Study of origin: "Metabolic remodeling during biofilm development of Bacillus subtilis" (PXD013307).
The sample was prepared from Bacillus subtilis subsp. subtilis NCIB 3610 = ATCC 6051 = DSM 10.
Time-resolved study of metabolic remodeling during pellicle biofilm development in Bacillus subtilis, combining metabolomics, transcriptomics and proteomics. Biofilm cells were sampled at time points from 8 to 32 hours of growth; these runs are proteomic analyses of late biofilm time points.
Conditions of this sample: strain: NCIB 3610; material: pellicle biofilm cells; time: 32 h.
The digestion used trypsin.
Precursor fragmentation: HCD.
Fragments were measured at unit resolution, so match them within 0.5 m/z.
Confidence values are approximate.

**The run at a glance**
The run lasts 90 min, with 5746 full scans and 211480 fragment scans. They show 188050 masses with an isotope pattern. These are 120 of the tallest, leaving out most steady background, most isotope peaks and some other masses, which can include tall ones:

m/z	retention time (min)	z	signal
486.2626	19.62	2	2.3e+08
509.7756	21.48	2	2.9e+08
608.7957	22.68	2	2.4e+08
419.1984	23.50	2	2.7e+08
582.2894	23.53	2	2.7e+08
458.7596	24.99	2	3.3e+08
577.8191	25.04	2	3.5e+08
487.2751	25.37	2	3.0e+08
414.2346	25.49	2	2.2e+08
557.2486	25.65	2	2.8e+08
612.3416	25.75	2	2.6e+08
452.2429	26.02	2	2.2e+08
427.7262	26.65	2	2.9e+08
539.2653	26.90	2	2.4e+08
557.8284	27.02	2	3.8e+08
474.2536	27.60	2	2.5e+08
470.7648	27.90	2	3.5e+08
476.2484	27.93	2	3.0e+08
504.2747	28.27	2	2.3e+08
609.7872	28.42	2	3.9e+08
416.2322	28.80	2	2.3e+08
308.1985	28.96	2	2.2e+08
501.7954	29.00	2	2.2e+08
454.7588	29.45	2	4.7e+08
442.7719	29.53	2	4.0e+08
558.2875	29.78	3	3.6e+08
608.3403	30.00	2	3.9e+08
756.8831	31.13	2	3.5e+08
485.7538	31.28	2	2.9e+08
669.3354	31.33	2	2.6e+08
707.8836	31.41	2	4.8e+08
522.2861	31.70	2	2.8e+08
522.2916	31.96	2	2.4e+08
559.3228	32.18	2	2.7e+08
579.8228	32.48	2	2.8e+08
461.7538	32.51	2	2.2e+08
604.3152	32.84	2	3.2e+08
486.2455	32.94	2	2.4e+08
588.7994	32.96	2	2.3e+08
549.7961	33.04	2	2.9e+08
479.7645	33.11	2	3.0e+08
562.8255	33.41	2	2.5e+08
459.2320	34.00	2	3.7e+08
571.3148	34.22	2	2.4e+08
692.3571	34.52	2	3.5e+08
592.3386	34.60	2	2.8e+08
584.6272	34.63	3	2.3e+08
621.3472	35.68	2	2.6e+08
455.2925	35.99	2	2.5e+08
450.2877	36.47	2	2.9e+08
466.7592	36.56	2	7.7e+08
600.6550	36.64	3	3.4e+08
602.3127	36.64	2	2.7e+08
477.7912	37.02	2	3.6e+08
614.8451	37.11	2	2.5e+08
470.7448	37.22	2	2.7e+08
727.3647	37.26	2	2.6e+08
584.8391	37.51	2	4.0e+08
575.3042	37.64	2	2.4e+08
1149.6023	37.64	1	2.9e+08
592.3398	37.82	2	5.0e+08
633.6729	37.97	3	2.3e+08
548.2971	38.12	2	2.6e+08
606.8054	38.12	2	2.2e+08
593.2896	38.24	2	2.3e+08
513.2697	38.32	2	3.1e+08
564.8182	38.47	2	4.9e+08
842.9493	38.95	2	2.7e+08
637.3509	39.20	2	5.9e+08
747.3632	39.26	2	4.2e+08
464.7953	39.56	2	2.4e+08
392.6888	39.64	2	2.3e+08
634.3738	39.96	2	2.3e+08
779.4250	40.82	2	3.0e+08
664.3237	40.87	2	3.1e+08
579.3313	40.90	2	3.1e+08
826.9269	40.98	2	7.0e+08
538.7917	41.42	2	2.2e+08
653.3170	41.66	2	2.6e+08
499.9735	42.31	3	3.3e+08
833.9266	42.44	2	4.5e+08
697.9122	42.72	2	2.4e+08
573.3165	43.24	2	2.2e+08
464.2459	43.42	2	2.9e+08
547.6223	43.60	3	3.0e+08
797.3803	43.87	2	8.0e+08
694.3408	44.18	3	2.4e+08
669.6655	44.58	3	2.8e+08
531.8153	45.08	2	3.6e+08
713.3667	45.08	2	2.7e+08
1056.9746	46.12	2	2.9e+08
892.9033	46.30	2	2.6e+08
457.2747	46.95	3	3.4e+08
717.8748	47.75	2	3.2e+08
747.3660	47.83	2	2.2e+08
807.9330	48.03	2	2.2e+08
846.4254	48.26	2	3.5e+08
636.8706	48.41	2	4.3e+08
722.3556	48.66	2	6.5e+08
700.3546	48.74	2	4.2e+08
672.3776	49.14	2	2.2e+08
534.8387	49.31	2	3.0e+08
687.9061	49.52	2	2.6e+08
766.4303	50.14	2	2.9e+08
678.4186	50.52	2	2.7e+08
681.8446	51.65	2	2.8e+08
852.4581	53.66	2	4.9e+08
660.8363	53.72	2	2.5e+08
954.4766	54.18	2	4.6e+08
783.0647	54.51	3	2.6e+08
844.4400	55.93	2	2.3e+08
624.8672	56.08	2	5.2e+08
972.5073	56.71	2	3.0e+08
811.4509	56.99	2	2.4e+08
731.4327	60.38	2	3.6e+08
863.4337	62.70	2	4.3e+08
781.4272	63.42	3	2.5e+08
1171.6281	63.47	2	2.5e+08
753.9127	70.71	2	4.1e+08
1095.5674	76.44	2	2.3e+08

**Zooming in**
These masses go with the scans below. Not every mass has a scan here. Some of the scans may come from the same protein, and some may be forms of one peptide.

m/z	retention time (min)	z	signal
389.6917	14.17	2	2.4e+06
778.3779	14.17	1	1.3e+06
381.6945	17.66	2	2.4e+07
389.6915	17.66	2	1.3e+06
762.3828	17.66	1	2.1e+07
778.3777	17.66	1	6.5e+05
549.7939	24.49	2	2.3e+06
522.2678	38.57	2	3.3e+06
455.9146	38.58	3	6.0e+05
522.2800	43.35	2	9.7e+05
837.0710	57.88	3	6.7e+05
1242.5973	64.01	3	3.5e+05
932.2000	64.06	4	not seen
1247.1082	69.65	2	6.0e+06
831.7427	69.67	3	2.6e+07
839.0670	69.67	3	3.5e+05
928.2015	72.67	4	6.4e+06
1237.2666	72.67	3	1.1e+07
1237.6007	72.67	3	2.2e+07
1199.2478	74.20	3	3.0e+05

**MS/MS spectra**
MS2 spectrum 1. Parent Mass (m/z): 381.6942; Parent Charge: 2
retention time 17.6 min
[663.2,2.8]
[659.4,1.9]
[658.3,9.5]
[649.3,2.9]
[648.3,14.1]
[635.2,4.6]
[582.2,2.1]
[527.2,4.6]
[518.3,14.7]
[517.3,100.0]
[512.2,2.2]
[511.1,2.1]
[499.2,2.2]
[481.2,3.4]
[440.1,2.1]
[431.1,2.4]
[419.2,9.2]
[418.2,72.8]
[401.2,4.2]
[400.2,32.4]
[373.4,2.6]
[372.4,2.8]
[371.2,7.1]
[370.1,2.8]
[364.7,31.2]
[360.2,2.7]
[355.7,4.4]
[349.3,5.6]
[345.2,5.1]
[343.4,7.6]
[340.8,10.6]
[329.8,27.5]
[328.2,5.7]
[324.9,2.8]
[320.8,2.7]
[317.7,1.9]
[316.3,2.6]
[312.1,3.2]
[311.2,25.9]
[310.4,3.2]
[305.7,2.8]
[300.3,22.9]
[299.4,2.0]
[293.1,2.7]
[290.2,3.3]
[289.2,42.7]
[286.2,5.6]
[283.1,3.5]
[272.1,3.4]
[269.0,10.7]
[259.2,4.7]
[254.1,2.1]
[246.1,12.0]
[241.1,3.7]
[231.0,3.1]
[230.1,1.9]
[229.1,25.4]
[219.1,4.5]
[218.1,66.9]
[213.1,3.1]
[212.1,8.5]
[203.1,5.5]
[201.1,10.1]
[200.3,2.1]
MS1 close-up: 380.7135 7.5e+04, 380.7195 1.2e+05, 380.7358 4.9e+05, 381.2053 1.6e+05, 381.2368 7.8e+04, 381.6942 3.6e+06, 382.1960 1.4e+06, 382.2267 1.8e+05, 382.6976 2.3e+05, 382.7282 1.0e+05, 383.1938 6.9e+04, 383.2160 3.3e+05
Identified fragments: y2 +AK (218.1), y3 +A (289.2), y4 +E (418.2), y5 +V (517.3), y6 +M (648.3), b2 +NM (246.1), b3 +V (345.2), y2-NH3 (201.1), y3-NH3 (272.1), b2-NH3 (229.1), b3-NH3 (328.2), b5-H2O (527.2), y4 M+1 (419.2), y5 M+1 (518.3), y6 M+1 (649.3)
Proposed peptide: NMVEAAK - 99%

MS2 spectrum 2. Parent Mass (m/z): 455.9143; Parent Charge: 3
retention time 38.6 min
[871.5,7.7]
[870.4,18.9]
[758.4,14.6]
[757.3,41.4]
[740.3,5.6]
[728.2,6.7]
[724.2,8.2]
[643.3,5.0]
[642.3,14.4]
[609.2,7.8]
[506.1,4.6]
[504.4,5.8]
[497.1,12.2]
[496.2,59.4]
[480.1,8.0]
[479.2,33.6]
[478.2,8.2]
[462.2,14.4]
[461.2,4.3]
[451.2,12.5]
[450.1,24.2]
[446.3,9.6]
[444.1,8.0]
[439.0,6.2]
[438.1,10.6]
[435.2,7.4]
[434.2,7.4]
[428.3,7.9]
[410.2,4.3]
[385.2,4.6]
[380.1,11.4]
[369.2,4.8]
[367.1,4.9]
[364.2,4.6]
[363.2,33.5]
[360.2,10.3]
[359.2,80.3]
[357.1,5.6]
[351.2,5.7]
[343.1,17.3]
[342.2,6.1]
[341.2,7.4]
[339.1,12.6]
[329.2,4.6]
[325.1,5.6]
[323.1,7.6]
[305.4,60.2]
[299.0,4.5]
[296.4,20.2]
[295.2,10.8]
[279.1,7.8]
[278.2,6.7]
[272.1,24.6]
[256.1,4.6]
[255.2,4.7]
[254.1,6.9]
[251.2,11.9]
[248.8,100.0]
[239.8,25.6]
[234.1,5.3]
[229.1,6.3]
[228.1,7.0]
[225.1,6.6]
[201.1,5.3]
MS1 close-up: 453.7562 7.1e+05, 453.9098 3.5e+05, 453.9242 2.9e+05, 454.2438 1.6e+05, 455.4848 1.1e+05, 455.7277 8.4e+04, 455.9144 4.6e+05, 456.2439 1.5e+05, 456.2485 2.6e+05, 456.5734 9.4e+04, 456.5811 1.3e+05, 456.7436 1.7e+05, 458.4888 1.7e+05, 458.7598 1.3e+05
Identified fragments: none
Proposed peptide: no peptide assigned

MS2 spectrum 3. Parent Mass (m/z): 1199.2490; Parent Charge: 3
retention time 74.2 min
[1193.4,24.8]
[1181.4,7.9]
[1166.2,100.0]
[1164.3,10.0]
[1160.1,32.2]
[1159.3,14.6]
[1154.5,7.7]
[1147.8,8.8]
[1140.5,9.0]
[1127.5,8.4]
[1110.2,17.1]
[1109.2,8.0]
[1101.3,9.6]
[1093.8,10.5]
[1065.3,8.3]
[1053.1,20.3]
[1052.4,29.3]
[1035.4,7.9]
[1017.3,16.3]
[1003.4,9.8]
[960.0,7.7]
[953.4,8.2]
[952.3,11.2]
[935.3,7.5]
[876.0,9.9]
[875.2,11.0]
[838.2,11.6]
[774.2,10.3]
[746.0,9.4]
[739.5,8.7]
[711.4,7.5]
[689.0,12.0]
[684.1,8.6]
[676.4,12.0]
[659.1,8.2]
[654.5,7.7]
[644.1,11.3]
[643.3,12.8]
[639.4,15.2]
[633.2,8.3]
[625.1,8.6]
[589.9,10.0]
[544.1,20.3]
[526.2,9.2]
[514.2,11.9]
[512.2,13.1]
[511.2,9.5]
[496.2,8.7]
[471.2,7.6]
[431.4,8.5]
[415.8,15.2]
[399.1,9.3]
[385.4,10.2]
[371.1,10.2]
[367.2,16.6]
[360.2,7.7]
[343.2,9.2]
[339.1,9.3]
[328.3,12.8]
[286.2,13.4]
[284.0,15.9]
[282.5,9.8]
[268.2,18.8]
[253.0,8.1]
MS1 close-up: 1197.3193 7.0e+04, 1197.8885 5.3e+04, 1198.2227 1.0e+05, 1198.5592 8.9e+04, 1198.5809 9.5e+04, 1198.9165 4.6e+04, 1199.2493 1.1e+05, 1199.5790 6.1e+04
Identified fragments: y5++ (268.2), y10++ (589.9), y19++ (1053.1), y21++ +VD (1160.1), y31+++ (1166.2), b3 +VPS (284.0), b5 +TE (514.2), b6 +E (643.3), b7 +M (774.2), b10 +YNI (1164.3), b4-H2O (367.2), b5-H2O (496.2), p-H2O+++ (1193.4)
Proposed peptide: VPSTEEMYNIIVDALAVCPTDRFWVNPDCGLK - 90%

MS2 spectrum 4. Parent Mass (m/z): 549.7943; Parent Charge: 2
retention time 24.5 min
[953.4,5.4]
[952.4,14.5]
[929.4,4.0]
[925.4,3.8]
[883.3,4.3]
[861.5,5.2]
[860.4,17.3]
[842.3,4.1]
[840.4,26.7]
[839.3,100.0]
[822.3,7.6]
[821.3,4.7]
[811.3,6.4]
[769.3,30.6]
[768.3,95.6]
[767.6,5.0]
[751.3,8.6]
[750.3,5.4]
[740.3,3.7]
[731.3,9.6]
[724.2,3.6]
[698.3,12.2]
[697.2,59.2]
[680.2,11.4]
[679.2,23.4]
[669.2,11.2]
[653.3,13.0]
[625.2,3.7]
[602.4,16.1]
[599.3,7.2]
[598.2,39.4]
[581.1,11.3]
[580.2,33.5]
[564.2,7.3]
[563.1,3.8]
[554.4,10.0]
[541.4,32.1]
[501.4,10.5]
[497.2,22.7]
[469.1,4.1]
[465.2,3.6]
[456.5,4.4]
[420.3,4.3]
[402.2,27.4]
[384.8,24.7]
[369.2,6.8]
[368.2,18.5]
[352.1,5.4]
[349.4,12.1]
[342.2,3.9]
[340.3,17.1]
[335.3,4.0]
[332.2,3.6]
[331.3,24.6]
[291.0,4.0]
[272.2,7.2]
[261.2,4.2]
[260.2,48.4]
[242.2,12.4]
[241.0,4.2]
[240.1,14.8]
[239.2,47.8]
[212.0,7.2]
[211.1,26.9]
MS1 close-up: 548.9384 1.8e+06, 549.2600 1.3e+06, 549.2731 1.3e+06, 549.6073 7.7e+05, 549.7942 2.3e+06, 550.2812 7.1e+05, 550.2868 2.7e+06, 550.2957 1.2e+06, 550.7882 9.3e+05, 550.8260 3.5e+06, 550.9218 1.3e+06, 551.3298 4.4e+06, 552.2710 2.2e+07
Identified fragments: y2 +LK (260.2), y3 +A (331.3), y4 +A (402.2), y5 +V (501.4), y6 +T (602.4), y7 +E (731.3), y8 +E(-h2o) (842.3), b3 +QQE(-h2o) (368.2), b4 +E (497.2), b5 +T (598.2), b6 +V (697.2), b7 +A (768.3), b8 +A (839.3), b9 +L (952.4), y2-H2O (242.2), b2-H2O (239.2), b5-H2O (580.2), b6-H2O (679.2), b7-H2O (750.3), b7-NH3 (751.3), b8-H2O (821.3), b8-NH3 (822.3), a4 (469.1), a7 (740.3), b5 M+1 (599.3), b6-H2O M+1 (680.2), b6 M+1 (698.3), b7 M+1 (769.3), b8 M+1 (840.4)
Proposed peptide: QQE(-h2o)ETVAALK - 65%; or QQEE(-h2o)TVAALK - 20%
Same sequence; the site is what is uncertain.

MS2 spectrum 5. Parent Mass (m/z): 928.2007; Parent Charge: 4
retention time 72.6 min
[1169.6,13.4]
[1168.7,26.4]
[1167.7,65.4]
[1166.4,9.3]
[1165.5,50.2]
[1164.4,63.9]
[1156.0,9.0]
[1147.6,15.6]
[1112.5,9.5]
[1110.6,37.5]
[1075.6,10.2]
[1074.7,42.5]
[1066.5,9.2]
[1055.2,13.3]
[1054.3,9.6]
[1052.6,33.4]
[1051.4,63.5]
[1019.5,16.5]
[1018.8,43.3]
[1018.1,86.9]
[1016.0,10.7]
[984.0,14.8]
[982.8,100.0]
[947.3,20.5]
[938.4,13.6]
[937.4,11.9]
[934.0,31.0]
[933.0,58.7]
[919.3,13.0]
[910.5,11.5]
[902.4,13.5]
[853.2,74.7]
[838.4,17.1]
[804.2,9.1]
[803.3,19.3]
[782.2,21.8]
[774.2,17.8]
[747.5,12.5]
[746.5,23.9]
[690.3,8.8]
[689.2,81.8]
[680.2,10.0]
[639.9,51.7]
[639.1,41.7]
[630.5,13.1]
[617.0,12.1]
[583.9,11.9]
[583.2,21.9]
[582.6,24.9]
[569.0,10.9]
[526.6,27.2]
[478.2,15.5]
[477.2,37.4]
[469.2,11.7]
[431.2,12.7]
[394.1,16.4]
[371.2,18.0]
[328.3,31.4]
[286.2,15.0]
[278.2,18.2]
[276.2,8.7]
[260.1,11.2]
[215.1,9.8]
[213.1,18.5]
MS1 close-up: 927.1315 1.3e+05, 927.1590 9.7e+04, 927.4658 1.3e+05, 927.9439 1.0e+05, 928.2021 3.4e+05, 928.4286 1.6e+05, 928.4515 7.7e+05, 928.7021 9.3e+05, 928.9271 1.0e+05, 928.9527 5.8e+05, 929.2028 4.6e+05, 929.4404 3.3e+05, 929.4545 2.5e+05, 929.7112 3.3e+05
Identified fragments: y2 +LK (260.1), y4 +C(cam)G (477.2), y6 +PD (689.2), y7 +N (803.3), y8 +V (902.4), y15++ (933.0), y16++ +V (982.8), y17++ +A (1018.1), y18++ +L (1074.7), y20++ +DA (1167.7), b7 (774.2), b8 +Y (937.4), b9 +N (1051.4), b10 +I (1164.4), b8-H2O or y24-H2O+++ (919.3), y4 M+1 (478.2), y6 M+1 (690.3), y7 M+1 (804.2), b9 M+1 (1052.6), b10 M+1 (1165.5)
Proposed peptide: VPSTEEMYNIIVDALAVC(cam)PTDRFWVNPDC(cam)GLK - 98%

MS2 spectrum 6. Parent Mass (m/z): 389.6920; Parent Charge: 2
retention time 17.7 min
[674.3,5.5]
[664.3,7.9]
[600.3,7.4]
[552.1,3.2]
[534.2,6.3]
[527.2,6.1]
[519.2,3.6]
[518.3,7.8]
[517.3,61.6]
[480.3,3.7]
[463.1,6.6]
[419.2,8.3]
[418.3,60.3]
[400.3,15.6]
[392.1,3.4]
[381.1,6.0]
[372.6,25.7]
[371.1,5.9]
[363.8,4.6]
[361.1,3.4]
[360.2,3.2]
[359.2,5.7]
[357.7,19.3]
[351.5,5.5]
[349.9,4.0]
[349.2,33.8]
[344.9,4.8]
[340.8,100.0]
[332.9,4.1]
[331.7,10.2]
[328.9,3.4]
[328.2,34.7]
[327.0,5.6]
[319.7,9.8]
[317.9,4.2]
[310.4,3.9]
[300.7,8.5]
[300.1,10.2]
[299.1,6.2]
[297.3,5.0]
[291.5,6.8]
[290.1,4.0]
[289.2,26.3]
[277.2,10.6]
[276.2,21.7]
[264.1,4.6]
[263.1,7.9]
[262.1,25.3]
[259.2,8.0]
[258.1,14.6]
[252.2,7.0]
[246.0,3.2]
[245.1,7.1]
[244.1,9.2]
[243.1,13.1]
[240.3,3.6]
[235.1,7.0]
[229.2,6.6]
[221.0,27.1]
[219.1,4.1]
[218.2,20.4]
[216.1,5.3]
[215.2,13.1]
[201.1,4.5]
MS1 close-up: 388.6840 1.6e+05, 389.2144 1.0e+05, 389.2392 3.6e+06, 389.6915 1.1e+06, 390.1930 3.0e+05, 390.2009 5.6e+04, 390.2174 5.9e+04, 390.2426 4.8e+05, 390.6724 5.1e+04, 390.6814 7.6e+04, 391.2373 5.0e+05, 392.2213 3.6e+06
Compared with scan 1, this peptide measures about 16.00 Da heavier. The peaks in common include scan 1's y2, y3, y4 and y5. Moved by the same mass: that scan's b2 to 262.1, b3 to 361.1, y6 to 664.3.
Identified fragments: y2 +AK (218.2), y3 +A (289.2), y4 +E (418.3), y5 +V (517.3), y6 +M(ox) (664.3), b2 +NM(ox) (262.1), b3 +V (361.1), y4-H2O (400.3), y4 M+1 (419.2), y5 M+1 (518.3)
Proposed peptide: NM(ox)VEAAK - 98%

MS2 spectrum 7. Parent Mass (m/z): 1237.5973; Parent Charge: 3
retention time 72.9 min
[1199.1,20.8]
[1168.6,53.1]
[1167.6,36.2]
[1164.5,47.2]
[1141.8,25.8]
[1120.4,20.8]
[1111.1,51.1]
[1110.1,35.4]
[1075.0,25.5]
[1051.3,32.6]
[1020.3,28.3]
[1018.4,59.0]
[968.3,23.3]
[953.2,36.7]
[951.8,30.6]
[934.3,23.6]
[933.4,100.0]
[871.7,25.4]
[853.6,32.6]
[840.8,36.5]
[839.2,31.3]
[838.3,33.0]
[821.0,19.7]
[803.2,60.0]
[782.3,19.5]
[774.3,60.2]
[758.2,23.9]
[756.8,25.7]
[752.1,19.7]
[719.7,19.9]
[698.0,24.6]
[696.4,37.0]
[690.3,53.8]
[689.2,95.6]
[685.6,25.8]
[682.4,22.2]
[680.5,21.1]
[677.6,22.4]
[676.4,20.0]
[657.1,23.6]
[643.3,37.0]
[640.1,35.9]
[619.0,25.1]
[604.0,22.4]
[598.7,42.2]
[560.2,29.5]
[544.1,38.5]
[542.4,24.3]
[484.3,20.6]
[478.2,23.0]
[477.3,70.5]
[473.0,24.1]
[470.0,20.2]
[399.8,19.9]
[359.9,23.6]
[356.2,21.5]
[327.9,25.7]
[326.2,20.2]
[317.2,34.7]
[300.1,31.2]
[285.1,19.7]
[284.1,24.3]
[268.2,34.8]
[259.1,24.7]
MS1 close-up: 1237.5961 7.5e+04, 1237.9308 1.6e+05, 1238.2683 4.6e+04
Identified fragments: y3 +GLK (317.2), y4 +C(cam) (477.3), y6 +PD (689.2), y7 +N (803.2), y11++ (696.4), y17++ (1018.4), y18++ +L (1075.0), y19++ +A (1110.1), y20++ +D (1167.6), b3 +VPS (284.1), b6 +TEE (643.3), b7 +M (774.3), b9 +YN (1051.3), b10 +I (1164.5), y4 M+1 (478.2), y6 M+1 (690.3)
Proposed peptide: VPSTEEMYNIIVDALAVC(cam)PTDRFWVNPDC(cam)GLK via the M+1 peak - 85%

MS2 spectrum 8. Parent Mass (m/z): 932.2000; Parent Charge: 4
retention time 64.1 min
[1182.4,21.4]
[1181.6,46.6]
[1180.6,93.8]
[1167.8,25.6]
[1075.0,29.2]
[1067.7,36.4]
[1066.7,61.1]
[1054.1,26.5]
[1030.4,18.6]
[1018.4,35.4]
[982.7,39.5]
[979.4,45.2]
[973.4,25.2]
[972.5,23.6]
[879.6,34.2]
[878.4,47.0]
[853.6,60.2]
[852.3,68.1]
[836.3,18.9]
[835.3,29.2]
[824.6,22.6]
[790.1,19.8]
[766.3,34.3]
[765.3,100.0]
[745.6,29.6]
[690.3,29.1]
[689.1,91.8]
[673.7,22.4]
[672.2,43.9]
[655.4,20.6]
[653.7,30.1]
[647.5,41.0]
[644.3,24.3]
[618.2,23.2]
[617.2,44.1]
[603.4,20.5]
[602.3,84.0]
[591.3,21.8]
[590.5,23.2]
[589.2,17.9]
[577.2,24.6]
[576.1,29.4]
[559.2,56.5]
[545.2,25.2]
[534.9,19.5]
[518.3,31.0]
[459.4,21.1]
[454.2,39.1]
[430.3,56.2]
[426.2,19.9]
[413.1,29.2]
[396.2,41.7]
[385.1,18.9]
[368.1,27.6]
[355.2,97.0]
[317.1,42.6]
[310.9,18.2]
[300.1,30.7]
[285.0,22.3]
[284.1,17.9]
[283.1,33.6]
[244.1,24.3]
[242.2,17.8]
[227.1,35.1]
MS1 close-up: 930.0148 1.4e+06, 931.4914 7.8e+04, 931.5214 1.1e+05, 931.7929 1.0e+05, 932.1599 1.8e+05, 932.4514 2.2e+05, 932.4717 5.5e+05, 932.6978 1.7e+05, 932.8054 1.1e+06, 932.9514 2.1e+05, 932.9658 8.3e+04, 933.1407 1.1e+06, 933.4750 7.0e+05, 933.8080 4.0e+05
Against scan 5, the neutral mass is about 16.00 Da heavier. Recurring here: scan 5's y6, y16++ and y17++. Shifted by that mass: scan 5's b10 to 1180.6.
Identified fragments: y3 +GLK (317.1), y6 +PDC(cam) (689.1), y16++ (982.7), y16+++ (655.4), y17++ +A (1018.4), b4 (385.1), b10 (1180.6), y2-H2O (242.2), b7 or b14++ (790.1), y20++ or b21++ (1167.8), b10 M+1 (1181.6)
Proposed peptide: VPSTEEM(ox)YNIIVDALAVC(cam)PTDRFWVNPDC(cam)GLK - 90%

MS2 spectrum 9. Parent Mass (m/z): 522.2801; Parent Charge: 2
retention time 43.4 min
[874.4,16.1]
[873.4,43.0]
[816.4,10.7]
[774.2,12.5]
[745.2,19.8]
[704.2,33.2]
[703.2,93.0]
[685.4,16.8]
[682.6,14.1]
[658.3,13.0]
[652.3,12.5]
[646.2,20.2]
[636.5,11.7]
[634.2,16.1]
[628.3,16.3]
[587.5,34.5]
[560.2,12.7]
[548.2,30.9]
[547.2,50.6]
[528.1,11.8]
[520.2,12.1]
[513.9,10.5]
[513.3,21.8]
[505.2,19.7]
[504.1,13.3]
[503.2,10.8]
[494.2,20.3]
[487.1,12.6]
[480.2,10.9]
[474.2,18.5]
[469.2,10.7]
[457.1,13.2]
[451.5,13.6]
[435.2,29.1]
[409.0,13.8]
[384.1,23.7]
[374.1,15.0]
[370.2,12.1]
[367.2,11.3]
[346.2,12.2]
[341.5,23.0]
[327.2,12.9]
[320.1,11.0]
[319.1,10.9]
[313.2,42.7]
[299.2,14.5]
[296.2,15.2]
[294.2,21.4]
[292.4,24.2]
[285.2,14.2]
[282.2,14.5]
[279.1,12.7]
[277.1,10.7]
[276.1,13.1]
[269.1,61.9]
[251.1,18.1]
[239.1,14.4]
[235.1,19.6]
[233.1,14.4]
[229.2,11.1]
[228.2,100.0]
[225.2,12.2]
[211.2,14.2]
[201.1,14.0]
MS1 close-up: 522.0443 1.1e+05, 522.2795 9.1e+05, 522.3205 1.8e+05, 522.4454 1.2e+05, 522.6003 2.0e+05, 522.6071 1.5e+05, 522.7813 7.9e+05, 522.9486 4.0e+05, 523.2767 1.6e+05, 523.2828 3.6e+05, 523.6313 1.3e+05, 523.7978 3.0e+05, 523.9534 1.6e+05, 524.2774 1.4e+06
Identified fragments: y2 +IH (269.1), y3 +D (384.1), y4 +Y (547.2), y5 +V (646.2), y6 +G (703.2), y7 +L (816.4), y8 +G (873.4), b3 +GLG (228.2), y2-H2O (251.1), y5-H2O (628.3), p-H2O++ (513.3), y6 M+1 (704.2), y8 M+1 (874.4)
Proposed peptide: GLGLGVYDIH - 99%

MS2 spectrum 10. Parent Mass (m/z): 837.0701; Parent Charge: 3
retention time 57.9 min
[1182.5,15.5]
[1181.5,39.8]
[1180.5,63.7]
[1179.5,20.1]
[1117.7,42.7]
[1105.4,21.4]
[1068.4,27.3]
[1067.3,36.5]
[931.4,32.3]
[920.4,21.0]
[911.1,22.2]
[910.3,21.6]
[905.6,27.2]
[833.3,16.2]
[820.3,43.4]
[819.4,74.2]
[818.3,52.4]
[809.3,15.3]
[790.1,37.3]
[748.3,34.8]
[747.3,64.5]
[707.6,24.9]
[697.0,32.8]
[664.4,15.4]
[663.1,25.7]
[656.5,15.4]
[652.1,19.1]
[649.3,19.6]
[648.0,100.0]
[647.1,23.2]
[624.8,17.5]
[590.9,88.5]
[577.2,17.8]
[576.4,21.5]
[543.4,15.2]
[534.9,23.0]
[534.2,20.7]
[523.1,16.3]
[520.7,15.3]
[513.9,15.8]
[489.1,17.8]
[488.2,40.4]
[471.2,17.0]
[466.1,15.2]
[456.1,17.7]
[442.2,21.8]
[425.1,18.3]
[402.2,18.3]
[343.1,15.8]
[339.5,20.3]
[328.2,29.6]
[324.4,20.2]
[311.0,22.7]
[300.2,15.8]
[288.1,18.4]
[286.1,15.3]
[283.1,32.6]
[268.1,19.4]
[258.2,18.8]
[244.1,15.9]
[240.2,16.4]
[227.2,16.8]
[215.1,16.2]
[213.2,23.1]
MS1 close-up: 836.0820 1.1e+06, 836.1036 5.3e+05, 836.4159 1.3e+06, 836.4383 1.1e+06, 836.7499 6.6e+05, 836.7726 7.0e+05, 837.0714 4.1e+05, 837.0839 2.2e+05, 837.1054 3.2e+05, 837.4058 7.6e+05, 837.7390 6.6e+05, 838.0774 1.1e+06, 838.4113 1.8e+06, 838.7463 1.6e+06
Identified fragments: y4 (488.2), y6 +VC(cam) (747.3), y7 +A (818.3), y8 +L (931.4), b9 (1067.3), b10 +I (1180.5), b10++ (590.9), b12++ +IV (697.0), b14++ +DA (790.1), y4 M+1 (489.1), y6 M+1 (748.3), b9 M+1 (1068.4), b10 M+1 (1181.5)
Proposed peptide: VPSTEEM(ox)YNIIVDALAVC(cam)PTDR - 90%

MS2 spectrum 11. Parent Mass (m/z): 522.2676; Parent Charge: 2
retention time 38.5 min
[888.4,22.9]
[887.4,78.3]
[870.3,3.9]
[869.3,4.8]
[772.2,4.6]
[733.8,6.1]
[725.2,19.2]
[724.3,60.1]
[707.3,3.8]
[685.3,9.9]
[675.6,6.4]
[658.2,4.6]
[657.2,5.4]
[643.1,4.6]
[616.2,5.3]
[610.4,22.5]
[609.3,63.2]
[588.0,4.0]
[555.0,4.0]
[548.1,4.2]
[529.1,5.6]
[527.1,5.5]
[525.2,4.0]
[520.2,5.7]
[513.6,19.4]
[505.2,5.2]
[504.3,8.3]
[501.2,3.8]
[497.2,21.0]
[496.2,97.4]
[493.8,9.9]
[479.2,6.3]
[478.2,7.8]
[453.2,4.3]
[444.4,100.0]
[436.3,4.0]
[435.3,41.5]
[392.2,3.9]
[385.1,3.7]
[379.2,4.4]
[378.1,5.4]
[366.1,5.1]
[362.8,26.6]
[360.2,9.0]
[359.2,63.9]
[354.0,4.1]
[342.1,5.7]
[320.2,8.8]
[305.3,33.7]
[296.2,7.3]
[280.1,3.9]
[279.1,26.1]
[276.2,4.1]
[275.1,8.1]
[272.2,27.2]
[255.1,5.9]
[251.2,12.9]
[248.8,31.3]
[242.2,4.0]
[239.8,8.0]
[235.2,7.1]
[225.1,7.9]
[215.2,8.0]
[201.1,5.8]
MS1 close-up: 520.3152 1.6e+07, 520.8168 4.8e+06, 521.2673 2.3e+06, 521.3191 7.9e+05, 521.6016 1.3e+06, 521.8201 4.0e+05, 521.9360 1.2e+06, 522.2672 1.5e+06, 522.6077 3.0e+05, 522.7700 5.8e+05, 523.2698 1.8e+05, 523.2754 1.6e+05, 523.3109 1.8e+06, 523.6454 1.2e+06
Identified fragments: y2 +PR (272.2), y3 +S (359.2), y4 +H (496.2), y4++ (248.8), y5 +I (609.3), y5++ (305.3), y6 +D (724.3), y6++ (362.8), y7 +Y (887.4), y7++ (444.4), y8++ +V (493.8), b3 +GVY (320.2), b4 +D (435.3), b5 +I (548.1), b6 +H (685.3), b7 +S (772.2), y2-NH3 (255.1), y3-NH3 (342.1), y4-H2O (478.2), y6-NH3 (707.3), y3 M+1 (360.2), b4 M+1 (436.3), y4 M+1 (497.2), y5 M+1 (610.4), y6 M+1 (725.2), y7 M+1 (888.4)
Proposed peptide: GVYDIHSPR - 99%

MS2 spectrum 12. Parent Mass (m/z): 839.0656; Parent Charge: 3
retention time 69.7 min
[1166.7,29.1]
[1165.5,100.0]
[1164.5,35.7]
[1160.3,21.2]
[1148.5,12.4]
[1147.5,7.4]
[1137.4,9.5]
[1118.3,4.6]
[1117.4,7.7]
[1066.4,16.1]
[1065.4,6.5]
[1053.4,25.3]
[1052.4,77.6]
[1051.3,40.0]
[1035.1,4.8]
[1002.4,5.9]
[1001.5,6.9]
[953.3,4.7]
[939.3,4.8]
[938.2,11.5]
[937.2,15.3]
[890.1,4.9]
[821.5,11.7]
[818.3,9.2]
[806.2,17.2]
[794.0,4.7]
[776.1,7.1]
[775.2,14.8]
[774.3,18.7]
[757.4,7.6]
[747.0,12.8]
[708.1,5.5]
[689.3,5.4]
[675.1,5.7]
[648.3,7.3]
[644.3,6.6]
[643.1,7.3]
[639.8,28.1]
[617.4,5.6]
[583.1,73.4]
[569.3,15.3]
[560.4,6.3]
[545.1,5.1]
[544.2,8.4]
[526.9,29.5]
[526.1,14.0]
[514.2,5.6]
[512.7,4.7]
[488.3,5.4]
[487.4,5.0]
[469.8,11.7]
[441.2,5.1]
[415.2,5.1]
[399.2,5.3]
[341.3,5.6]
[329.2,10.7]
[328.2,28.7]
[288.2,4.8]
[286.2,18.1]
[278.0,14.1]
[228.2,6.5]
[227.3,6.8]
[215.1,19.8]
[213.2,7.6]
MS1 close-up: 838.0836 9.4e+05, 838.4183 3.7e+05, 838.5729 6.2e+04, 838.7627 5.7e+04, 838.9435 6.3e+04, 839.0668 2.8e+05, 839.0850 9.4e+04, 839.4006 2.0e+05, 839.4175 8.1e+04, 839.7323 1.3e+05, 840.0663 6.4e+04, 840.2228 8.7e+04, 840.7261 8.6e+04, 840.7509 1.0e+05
Compared with scan 10, this peptide measures about 5.99 Da heavier. Recurring here: that scan's y4, y6 and y7.
Identified fragments: y4 (488.3), y5 +C(cam) (648.3), y6 +V (747.0), y7 +A (818.3), y17++ (1001.5), y18++ +E (1066.4), y20++ +ST (1160.3), b5 (514.2), b6 +E (643.1), b7 +M (774.3), b9 +YN (1051.3), b9++ (526.1), b10 +I (1164.5), b10++ (583.1), b11++ +I (639.8), b13++ +VD(na) (757.4), b10-NH3 (1147.5), b8 or y16++ (937.2)
Proposed peptide: VPSTEEMYNIIVDALAVC(cam)PTDR and a sodium ion in place of a proton (+21.982 Da), position not fixed by the fragments - 90%

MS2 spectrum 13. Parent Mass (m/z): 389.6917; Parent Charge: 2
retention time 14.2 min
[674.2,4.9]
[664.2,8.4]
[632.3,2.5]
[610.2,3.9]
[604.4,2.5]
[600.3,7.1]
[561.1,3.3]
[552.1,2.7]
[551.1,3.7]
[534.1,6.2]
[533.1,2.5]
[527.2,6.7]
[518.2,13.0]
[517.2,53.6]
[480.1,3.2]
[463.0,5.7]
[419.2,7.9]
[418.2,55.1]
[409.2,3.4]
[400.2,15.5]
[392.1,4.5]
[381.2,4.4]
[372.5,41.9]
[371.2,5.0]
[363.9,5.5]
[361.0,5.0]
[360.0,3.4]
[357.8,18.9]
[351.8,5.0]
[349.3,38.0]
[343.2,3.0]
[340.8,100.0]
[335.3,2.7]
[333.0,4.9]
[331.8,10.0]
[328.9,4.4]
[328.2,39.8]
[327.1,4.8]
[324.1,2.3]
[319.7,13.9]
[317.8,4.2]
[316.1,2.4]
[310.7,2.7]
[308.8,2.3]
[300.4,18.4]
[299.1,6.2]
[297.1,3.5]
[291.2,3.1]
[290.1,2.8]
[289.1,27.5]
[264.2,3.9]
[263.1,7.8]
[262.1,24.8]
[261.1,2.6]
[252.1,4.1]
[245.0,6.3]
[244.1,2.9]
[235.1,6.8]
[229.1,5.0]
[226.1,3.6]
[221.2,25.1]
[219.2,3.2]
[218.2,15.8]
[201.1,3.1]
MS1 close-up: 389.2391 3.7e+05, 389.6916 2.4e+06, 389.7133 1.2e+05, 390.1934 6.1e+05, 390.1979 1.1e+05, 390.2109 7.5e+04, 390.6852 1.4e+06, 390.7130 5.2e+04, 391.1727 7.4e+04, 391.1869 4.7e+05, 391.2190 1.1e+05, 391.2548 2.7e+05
The same precursor as scan 6, but 3 min earlier. Recurring here: scan 6's b2, b3, y2, y3, y4, y5 and y6.
Identified fragments: y2 +AK (218.2), y3 +A (289.1), y4 +E (418.2), y5 +V (517.2), y6 +M(ox) (664.2), b2 +NM(ox) (262.1), b3 +V (361.0), b5 +EA (561.1), b6 +A (632.3), y4-H2O (400.2), b2-H2O (244.1), b2-NH3 (245.0), b3-H2O (343.2), y4 M+1 (419.2), y5 M+1 (518.2)
Proposed peptide: NM(ox)VEAAK - 99%

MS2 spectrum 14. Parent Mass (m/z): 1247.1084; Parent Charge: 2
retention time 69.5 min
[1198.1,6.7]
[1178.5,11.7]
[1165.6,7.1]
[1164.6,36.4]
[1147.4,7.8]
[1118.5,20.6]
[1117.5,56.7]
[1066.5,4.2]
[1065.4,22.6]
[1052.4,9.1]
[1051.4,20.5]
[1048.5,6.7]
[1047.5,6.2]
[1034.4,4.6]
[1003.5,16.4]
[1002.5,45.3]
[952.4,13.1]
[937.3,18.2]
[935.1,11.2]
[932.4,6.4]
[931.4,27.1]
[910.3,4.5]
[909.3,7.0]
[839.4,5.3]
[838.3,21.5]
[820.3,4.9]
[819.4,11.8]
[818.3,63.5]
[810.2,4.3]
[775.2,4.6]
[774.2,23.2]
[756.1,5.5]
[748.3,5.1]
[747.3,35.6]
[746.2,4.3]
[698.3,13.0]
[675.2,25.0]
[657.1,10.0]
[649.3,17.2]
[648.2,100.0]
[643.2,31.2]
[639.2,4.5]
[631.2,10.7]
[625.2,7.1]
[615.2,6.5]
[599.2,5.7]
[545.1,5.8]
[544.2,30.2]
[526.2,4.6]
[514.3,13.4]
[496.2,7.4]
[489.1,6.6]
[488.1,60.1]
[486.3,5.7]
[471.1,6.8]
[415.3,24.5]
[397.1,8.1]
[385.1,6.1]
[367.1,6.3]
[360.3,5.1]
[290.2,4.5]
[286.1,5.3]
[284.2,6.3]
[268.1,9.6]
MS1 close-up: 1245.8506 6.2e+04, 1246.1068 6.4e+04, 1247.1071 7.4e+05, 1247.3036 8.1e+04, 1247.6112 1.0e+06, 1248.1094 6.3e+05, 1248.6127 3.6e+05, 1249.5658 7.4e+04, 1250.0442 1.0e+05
Relative to scan 10, the neutral mass is about 15.99 Da lighter. Shared peaks include scan 10's y4, y6, y7 and y8. Moved by the same mass: that scan's b9 to 1051.4, b10 to 1164.6.
Identified fragments: y2 +DR (290.2), y4 +PT (488.1), y5 +C(cam) (648.2), y6 +V (747.3), y7 +A (818.3), y8 +L (931.4), y9 +A (1002.5), y10 +D (1117.5), b3 +VPS (284.2), b4 +T (385.1), b5 +E (514.3), b6 +E (643.2), b7 +M (774.2), b8 +Y (937.3), b9 +N (1051.4), b10 +I (1164.6), y4-NH3 (471.1), y5-NH3 (631.2), b4-H2O (367.1), b5-H2O (496.2), b6-H2O (625.2), b9-NH3 (1034.4), b10-NH3 (1147.4), a5 (486.3), a6 (615.2), a7 (746.2), a8 (909.3), y4 M+1 (489.1), y5 M+1 (649.3), y6 M+1 (748.3), b7 M+1 (775.2), y7 M+1 (819.4), y8 M+1 (932.4), y9 M+1 (1003.5), b9 M+1 (1052.4), y10 M+1 (1118.5), b10 M+1 (1165.6)
Proposed peptide: VPSTEEMYNIIVDALAVC(cam)PTDR - 99%

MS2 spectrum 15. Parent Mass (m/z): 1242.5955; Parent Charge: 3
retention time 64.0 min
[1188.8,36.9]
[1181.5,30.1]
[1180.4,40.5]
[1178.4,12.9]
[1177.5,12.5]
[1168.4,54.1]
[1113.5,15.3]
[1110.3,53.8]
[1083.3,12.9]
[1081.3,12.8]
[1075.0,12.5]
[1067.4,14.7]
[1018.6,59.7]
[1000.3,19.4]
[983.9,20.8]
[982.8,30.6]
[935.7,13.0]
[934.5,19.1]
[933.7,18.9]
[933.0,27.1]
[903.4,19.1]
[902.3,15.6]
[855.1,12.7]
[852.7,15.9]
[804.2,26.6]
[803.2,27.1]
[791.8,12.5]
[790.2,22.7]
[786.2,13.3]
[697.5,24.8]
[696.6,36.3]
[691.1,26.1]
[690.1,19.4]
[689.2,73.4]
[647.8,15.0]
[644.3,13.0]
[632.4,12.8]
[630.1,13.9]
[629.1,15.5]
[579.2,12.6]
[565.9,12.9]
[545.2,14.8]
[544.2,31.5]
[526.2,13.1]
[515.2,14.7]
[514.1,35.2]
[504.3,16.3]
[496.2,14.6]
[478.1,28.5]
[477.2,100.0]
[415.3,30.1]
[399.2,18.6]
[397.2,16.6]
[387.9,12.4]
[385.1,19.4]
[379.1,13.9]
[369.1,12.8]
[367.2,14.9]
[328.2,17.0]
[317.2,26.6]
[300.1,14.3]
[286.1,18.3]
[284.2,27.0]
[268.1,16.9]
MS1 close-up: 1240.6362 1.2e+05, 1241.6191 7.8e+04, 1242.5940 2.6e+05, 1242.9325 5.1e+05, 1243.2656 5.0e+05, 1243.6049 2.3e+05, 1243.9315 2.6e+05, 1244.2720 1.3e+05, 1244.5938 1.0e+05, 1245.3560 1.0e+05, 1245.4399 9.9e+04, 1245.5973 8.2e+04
Same neutral mass as scan 8, at another charge and at about the same time. The peaks in common include that scan's b4, b10, y3, y6 and y16++.
Identified fragments: y3 +GLK (317.2), y4 +C(cam) (477.2), y6 +PD (689.2), y7 +N (803.2), y8 +V (902.3), y11++ +RFW (696.6), y15++ (933.0), y16++ +V (982.8), y18++ +LA (1075.0), b3 +VPS (284.2), b4 +T (385.1), b5 +E (514.1), b7 +EM(ox) (790.2), b9 +YN (1067.4), b10 +I (1180.4), b21++ (1168.4), y3-NH3 (300.1), b4-H2O (367.2), b5-H2O (496.2), y19++ or b20++ (1110.3), y4 M+1 (478.1), b5 M+1 (515.2), y6 M+1 (690.1), b10 M+1 (1181.5)
Proposed peptide: VPSTEEM(ox)YNIIVDALAVC(cam)PTDRFWVNPDC(cam)GLK - 99%

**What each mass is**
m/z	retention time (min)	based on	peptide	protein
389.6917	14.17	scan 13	NM(ox)VEAAK	metE
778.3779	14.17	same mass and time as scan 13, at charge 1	NM(ox)VEAAK	metE
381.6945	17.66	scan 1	NMVEAAK	metE
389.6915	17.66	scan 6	NM(ox)VEAAK	metE
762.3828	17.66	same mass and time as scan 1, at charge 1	NMVEAAK	metE
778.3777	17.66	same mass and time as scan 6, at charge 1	NM(ox)VEAAK	metE
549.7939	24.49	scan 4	QQE(-h2o)ETVAALK (site uncertain)	metE
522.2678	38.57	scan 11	GVYDIHSPR	metE
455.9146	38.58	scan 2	not assigned	-
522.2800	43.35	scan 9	GLGLGVYDIH	metE
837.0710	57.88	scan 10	VPSTEEM(ox)YNIIVDALAVC(cam)PTDR	metE
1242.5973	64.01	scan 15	VPSTEEM(ox)YNIIVDALAVC(cam)PTDRFWVNPDC(cam)GLK	metE
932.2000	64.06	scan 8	VPSTEEM(ox)YNIIVDALAVC(cam)PTDRFWVNPDC(cam)GLK	metE
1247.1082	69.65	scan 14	VPSTEEMYNIIVDALAVC(cam)PTDR	metE
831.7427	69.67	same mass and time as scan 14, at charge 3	VPSTEEMYNIIVDALAVC(cam)PTDR	metE
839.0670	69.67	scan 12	VPSTEEMYNIIVDALAVC(cam)PTDR + a sodium ion in place of a proton (+21.982 Da) (site open)	metE
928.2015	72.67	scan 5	VPSTEEMYNIIVDALAVC(cam)PTDRFWVNPDC(cam)GLK	metE
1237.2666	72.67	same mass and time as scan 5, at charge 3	VPSTEEMYNIIVDALAVC(cam)PTDRFWVNPDC(cam)GLK	metE
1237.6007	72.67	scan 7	VPSTEEMYNIIVDALAVC(cam)PTDRFWVNPDC(cam)GLK via the M+1 peak	metE
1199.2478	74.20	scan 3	VPSTEEMYNIIVDALAVCPTDRFWVNPDCGLK	metE

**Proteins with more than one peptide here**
- Scans 1, 3, 4, 5, 6, 7, 8, 9, 10, 11, 12, 13, 14 and 15: 6 peptides of 5-methyltetrahydropteroyltriglutamate--homocysteine methyltransferase (metE, P80877). These scans cover residues 689-733 and 736-752 of its 762 residues.